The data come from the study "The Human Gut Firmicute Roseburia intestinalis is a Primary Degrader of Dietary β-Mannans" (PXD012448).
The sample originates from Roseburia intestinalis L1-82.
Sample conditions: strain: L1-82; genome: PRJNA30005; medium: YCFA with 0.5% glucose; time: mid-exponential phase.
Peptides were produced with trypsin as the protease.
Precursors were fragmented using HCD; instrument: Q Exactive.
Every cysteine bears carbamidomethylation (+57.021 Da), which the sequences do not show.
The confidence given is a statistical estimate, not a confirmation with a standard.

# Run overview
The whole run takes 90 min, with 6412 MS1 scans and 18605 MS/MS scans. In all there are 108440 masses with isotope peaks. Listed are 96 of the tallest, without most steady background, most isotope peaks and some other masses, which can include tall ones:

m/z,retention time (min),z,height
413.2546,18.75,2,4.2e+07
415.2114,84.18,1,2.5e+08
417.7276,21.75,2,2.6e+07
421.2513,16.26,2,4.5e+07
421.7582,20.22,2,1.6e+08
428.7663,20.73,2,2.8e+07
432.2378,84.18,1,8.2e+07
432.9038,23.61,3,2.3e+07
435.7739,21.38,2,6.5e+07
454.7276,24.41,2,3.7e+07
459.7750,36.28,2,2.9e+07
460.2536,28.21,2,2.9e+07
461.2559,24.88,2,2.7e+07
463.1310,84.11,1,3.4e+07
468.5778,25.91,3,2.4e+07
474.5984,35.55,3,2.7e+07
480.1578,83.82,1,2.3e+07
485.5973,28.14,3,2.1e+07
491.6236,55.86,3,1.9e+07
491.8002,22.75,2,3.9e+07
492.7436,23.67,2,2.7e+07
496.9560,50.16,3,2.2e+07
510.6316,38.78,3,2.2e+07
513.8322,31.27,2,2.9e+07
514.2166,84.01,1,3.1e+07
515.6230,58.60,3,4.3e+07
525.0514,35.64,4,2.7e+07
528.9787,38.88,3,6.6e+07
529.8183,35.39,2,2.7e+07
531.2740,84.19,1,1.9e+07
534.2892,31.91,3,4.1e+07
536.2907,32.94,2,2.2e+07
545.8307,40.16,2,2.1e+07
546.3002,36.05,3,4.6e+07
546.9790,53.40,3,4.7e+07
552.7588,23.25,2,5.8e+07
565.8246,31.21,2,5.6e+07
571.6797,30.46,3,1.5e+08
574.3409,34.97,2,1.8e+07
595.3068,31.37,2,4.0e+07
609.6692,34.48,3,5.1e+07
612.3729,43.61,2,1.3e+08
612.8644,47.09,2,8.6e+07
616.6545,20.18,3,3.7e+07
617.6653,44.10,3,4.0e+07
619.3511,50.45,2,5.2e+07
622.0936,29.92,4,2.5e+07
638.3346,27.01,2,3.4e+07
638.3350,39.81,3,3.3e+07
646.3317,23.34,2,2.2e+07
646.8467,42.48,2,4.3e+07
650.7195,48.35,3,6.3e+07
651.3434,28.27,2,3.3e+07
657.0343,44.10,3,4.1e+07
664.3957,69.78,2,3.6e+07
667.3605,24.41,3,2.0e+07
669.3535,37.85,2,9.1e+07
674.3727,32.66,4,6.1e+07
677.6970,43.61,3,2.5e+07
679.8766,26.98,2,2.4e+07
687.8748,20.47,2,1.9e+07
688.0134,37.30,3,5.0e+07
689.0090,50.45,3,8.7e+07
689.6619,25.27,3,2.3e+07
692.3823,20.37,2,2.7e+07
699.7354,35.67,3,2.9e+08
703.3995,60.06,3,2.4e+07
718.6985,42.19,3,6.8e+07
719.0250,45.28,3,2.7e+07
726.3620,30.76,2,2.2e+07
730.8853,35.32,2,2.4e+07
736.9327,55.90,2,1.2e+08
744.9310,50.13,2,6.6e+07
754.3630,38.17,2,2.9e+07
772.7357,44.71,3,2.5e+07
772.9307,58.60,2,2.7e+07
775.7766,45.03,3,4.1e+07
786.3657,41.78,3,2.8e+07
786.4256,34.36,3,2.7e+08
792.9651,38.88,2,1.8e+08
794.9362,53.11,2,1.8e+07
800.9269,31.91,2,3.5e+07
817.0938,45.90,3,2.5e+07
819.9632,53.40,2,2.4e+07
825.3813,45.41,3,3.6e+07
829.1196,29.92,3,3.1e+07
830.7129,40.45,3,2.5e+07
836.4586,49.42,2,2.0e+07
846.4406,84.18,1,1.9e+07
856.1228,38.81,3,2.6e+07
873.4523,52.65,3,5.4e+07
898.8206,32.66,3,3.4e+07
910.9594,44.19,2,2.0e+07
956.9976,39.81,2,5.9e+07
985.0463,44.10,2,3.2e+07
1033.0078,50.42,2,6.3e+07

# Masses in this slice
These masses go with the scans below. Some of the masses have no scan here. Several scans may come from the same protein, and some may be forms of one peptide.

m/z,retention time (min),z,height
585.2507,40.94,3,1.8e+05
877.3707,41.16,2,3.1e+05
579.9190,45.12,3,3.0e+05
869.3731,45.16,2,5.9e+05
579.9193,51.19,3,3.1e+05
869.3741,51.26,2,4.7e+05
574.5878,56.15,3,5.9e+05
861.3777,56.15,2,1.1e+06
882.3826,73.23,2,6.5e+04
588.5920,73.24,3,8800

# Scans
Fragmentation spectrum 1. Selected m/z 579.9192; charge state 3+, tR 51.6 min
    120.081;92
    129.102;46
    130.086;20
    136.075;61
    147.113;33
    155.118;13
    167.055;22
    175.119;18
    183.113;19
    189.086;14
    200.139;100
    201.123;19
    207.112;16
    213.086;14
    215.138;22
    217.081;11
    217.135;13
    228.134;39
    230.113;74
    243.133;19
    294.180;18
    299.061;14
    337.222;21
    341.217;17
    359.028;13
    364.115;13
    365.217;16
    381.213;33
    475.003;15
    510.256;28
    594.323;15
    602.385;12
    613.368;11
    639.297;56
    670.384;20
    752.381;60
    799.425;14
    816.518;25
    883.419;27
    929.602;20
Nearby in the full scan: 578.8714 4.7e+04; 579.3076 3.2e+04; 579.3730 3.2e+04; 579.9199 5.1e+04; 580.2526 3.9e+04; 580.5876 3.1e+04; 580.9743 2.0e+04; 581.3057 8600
Proposed sequence: SEM[Oxidation]SFEQMLEESFK
Confidence: 98%
Other contenders: none close
Source protein: 30S ribosomal protein S1 (rps1, C7GDH9)
Fragment annotation: 147.113 -> y1 | 294.180 -> y2 | 381.213 -> y3 | 510.256 -> y4 | 639.297 -> y5 | 752.381 -> y6 | 883.419 -> y7 | 217.081 -> b2 | 364.115 -> b3 | 129.102 -> y1-H2O | 130.086 -> y1-NH3 | 189.086 -> a2 | 120.081 -> imm(F)

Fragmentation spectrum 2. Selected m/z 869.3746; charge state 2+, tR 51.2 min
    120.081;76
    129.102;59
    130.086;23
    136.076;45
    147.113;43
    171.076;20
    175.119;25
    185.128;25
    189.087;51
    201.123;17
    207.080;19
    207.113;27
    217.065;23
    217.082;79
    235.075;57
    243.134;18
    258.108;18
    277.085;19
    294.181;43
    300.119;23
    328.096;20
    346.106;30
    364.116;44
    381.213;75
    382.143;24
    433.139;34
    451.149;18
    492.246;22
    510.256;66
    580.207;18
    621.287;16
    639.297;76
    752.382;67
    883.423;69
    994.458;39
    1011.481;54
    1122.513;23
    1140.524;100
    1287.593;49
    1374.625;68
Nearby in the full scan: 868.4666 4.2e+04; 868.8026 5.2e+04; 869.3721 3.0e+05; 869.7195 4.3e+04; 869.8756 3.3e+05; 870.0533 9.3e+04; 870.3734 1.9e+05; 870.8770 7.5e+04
The same neutral mass as scan 1, in a different charge state and at about the same time. Shared peaks include that scan's b3, y1, y2, y3, y4, y5, y6 and y7.
Proposed sequence: SEM[Oxidation]SFEQMLEESFK
Confidence: 99%
Other contenders: none close
Source protein: 30S ribosomal protein S1 (rps1, C7GDH9)
Fragment annotation: 147.113 -> y1 | 294.181 -> y2 | 381.213 -> y3 | 510.256 -> y4 | 639.297 -> y5 | 752.382 -> y6 | 883.423 -> y7 | 1011.481 -> y8 | 1140.524 -> y9 | 1287.593 -> y10 | 1374.625 -> y11 | 217.082 -> b2 | 364.116 -> b3 | 451.149 -> b4 | 129.102 -> y1-H2O | 130.086 -> y1-NH3 | 492.246 -> y4-H2O | 621.287 -> y5-H2O | 994.458 -> y8-NH3 | 1122.513 -> y9-H2O | 300.119 -> b3-CH4SO | 346.106 -> b3-H2O | 433.139 -> b4-H2O | 580.207 -> b5-H2O | 189.087 -> a2 | 207.080 -> M[Oxidation]S-CO internal | 217.065 -> M[Oxidation]S-H2O internal | 235.075 -> M[Oxidation]S internal | 243.134 -> LE internal | 258.108 -> EQ internal | 277.085 -> EM[Oxidation] internal | 382.143 -> M[Oxidation]SF internal | 120.081 -> imm(F)

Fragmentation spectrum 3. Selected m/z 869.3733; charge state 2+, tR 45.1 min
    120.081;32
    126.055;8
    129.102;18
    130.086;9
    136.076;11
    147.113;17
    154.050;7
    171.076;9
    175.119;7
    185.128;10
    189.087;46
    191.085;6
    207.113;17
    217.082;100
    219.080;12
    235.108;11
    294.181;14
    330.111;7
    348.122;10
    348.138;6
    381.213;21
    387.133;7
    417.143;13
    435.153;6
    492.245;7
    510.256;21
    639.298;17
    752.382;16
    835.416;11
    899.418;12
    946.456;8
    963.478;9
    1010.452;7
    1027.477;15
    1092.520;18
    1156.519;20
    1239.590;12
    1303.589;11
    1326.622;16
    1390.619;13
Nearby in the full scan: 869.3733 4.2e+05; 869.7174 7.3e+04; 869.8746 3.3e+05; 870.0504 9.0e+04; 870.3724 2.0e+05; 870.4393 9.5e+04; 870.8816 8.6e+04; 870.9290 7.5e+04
Same precursor as scan 2, but 6 min earlier. A modification may sit on another residue here, which would move the fragments between the two sites. The peaks in common include that scan's b2, y1, y2, y3, y4, y5 and y6.
Proposed sequence: SEMSFEQM[Oxidation]LEESFK
Confidence: 99%
Other contenders: none close
Source protein: 30S ribosomal protein S1 (rps1, C7GDH9)
Fragment annotation: 147.113 -> y1 | 294.181 -> y2 | 381.213 -> y3 | 510.256 -> y4 | 639.298 -> y5 | 752.382 -> y6 | 899.418 -> y7 | 1027.477 -> y8 | 1156.519 -> y9 | 1303.589 -> y10 | 1390.619 -> y11 | 217.082 -> b2 | 348.122 -> b3 | 435.153 -> b4 | 129.102 -> y1-H2O | 130.086 -> y1-NH3 | 492.245 -> y4-H2O | 835.416 -> y7-CH4SO | 963.478 -> y8-CH4SO | 1010.452 -> y8-NH3 | 1092.520 -> y9-CH4SO | 1239.590 -> y10-CH4SO | 1326.622 -> y11-CH4SO | 330.111 -> b3-H2O | 417.143 -> b4-H2O | 189.087 -> a2 | 191.085 -> MS-CO internal | 207.113 -> SF-CO internal | 219.080 -> MS internal | 235.108 -> SF internal | 120.081 -> imm(F)

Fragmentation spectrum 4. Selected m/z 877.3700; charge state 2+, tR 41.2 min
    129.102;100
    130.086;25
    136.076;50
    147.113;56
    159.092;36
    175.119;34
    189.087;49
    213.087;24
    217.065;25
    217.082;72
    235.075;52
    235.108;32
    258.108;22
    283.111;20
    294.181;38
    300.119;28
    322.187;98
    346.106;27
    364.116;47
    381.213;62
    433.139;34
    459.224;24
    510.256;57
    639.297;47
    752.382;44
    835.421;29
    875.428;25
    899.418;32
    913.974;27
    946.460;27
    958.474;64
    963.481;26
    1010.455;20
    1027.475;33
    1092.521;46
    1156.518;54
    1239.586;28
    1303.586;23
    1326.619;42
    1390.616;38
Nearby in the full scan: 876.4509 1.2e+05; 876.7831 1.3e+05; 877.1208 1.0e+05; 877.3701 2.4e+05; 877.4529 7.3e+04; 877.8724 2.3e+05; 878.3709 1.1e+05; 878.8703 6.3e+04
Against scan 1, the neutral mass is about 15.99 Da heavier. Recurring here: scan 1's b2, b3, y1, y2, y3, y4, y5 and y6. Moved by the same mass: that scan's y7 to 899.418.
Proposed sequence: SEM[Oxidation]SFEQM[Oxidation]LEESFK
Confidence: 99%
Other contenders: none close
Source protein: 30S ribosomal protein S1 (rps1, C7GDH9)
Fragment annotation: 147.113 -> y1 | 294.181 -> y2 | 381.213 -> y3 | 510.256 -> y4 | 639.297 -> y5 | 752.382 -> y6 | 899.418 -> y7 | 1027.475 -> y8 | 1156.518 -> y9 | 1303.586 -> y10 | 1390.616 -> y11 | 217.082 -> b2 | 364.116 -> b3 | 129.102 -> y1-H2O | 130.086 -> y1-NH3 | 835.421 -> y7-CH4SO | 963.481 -> y8-CH4SO | 1010.455 -> y8-NH3 | 1092.521 -> y9-CH4SO | 1239.586 -> y10-CH4SO | 1326.619 -> y11-CH4SO | 300.119 -> b3-CH4SO | 346.106 -> b3-H2O | 433.139 -> b4-H2O | 189.087 -> a2 | 217.065 -> M[Oxidation]S-H2O internal | 235.075 -> M[Oxidation]S internal | 235.108 -> SF internal | 258.108 -> EQ internal

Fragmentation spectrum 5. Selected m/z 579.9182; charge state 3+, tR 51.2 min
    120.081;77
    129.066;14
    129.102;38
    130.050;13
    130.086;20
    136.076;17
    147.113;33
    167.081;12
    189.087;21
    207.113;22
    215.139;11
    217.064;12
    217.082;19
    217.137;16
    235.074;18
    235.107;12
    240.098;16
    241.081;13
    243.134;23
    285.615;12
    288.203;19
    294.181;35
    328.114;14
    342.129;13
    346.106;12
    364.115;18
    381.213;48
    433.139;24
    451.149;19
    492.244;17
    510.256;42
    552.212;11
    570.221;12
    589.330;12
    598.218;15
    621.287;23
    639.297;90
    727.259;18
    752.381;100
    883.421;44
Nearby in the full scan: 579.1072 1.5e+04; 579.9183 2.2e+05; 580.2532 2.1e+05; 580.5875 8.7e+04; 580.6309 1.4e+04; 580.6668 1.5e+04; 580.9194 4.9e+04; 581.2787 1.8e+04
Same neutral mass as scan 3, in a different charge state, but 6 min later. A modification may sit on another residue here, which would move the fragments between the two sites. Shared peaks include that scan's b2, y1, y2, y3, y4, y5 and y6.
Proposed sequence: SEM[Oxidation]SFEQMLEESFK
Confidence: 99%
Other contenders: none close
Source protein: 30S ribosomal protein S1 (rps1, C7GDH9)
Fragment annotation: 147.113 -> y1 | 294.181 -> y2 | 381.213 -> y3 | 510.256 -> y4 | 639.297 -> y5 | 752.381 -> y6 | 883.421 -> y7 | 217.082 -> b2 | 364.115 -> b3 | 451.149 -> b4 | 598.218 -> b5 | 727.259 -> b6 | 129.102 -> y1-H2O | 130.086 -> y1-NH3 | 492.244 -> y4-H2O | 621.287 -> y5-H2O | 346.106 -> b3-H2O | 433.139 -> b4-H2O | 189.087 -> a2 | 570.221 -> a5 | 207.113 -> SF-CO internal | 215.139 -> LE-CO internal | 217.064 -> M[Oxidation]S-H2O internal | 235.074 -> M[Oxidation]S internal | 235.107 -> SF internal | 243.134 -> LE internal | 120.081 -> imm(F)

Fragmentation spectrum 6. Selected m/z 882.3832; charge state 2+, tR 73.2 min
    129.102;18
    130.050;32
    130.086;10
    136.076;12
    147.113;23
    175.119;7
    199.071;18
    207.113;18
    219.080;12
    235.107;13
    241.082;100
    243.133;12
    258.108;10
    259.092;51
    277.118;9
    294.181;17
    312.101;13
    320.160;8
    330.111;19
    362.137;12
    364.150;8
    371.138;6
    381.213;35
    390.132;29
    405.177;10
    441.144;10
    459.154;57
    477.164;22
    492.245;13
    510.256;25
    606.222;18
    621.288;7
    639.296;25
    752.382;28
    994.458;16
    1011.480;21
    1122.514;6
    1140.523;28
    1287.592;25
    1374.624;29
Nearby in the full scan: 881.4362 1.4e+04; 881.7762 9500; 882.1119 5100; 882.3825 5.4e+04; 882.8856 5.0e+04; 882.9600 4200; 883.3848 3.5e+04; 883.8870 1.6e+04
Compared with scan 4, the neutral mass is about 10.03 Da heavier. Shared peaks include that scan's y1, y2, y3, y4, y5 and y6.
Proposed sequence: [Acetyl]-SEMSFEQMLEESFK
Confidence: 99%
Other contenders: none close
Source protein: 30S ribosomal protein S1 (rps1, C7GDH9)
Fragment annotation: 147.113 -> y1 | 294.181 -> y2 | 381.213 -> y3 | 510.256 -> y4 | 639.296 -> y5 | 752.382 -> y6 | 1011.480 -> y8 | 1140.523 -> y9 | 1287.592 -> y10 | 1374.624 -> y11 | 130.050 -> b1 | 259.092 -> b2 | 390.132 -> b3 | 477.164 -> b4 | 129.102 -> y1-H2O | 130.086 -> y1-NH3 | 492.245 -> y4-H2O | 621.288 -> y5-H2O | 994.458 -> y8-NH3 | 1122.514 -> y9-H2O | 241.082 -> b2-H2O | 459.154 -> b4-H2O | 606.222 -> b5-H2O | 362.137 -> a3 | 207.113 -> SF-CO internal | 219.080 -> MS internal | 235.107 -> SF internal | 243.133 -> LE internal | 258.108 -> EQ internal | 277.118 -> FE internal | 364.150 -> SFE internal | 405.177 -> FEQ internal

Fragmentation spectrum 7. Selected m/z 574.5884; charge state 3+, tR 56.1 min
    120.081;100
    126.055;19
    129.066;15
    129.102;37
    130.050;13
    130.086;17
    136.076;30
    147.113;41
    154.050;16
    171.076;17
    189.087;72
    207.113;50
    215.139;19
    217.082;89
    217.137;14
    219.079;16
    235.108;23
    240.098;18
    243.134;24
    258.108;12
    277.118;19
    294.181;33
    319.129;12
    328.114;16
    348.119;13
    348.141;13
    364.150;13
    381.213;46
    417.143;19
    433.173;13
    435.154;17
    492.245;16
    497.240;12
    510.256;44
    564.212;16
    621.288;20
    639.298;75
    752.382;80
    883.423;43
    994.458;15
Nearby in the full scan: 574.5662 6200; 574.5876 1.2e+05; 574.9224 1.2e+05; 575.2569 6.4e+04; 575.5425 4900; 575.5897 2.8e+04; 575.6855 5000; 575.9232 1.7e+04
Relative to scan 3, this peptide measures about 15.99 Da lighter. Shared peaks include scan 3's b3, b4, y1, y2, y3, y4, y5 and y6. Shifted by that mass: that scan's y7 to 883.423.
Proposed sequence: SEMSFEQMLEESFK
Confidence: 99%
Other contenders: none close
Source protein: 30S ribosomal protein S1 (rps1, C7GDH9)
Fragment annotation: 147.113 -> y1 | 294.181 -> y2 | 381.213 -> y3 | 510.256 -> y4 | 639.298 -> y5 | 752.382 -> y6 | 883.423 -> y7 | 217.082 -> b2 | 348.119 -> b3 | 435.154 -> b4 | 129.102 -> y1-H2O | 130.086 -> y1-NH3 | 492.245 -> y4-H2O | 621.288 -> y5-H2O | 994.458 -> y8-NH3 | 497.240 -> y8-H2O^2 | 417.143 -> b4-H2O | 564.212 -> b5-H2O | 189.087 -> a2 | 207.113 -> SF-CO internal | 215.139 -> LE-CO internal | 219.079 -> MS internal | 235.108 -> SF internal | 240.098 -> EQ-H2O internal | 243.134 -> LE internal | 258.108 -> EQ internal | 277.118 -> FE internal | 364.150 -> SFE internal | 120.081 -> imm(F)

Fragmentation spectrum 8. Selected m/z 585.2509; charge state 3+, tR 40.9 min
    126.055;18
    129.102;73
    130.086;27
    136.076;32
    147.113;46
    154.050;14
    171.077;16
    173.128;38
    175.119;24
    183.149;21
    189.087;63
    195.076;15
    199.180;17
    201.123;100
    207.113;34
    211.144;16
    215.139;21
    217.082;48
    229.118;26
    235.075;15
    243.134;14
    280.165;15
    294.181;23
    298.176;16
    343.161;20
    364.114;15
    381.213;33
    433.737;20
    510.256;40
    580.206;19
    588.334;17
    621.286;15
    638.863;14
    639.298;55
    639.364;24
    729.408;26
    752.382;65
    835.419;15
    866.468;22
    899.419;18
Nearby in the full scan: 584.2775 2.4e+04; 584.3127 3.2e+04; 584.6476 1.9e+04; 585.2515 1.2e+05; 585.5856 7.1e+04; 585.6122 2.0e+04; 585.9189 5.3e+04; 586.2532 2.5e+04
Same neutral mass as scan 4, in a different charge state and at about the same time. Recurring here: that scan's b3, y1, y2, y3, y4, y5, y6 and y7.
Proposed sequence: SEM[Oxidation]SFEQM[Oxidation]LEESFK
Confidence: 99%
Other contenders: none close
Source protein: 30S ribosomal protein S1 (rps1, C7GDH9)
Fragment annotation: 147.113 -> y1 | 294.181 -> y2 | 381.213 -> y3 | 510.256 -> y4 | 639.298 -> y5 | 752.382 -> y6 | 899.419 -> y7 | 217.082 -> b2 | 364.114 -> b3 | 129.102 -> y1-H2O | 130.086 -> y1-NH3 | 621.286 -> y5-H2O | 835.419 -> y7-CH4SO | 580.206 -> b5-H2O | 189.087 -> a2 | 215.139 -> LE-CO internal | 235.075 -> M[Oxidation]S internal | 243.134 -> LE internal

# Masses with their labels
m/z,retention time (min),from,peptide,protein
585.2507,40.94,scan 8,SEM[Oxidation]SFEQM[Oxidation]LEESFK,rps1
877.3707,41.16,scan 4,SEM[Oxidation]SFEQM[Oxidation]LEESFK,rps1
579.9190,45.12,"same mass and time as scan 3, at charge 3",SEMSFEQM[Oxidation]LEESFK,rps1
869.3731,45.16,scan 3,SEMSFEQM[Oxidation]LEESFK,rps1
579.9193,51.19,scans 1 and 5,SEM[Oxidation]SFEQMLEESFK,rps1
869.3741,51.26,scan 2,SEM[Oxidation]SFEQMLEESFK,rps1
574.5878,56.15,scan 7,SEMSFEQMLEESFK,rps1
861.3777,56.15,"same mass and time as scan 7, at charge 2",SEMSFEQMLEESFK,rps1
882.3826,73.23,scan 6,[Acetyl]-SEMSFEQMLEESFK,rps1
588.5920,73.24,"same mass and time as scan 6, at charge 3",[Acetyl]-SEMSFEQMLEESFK,rps1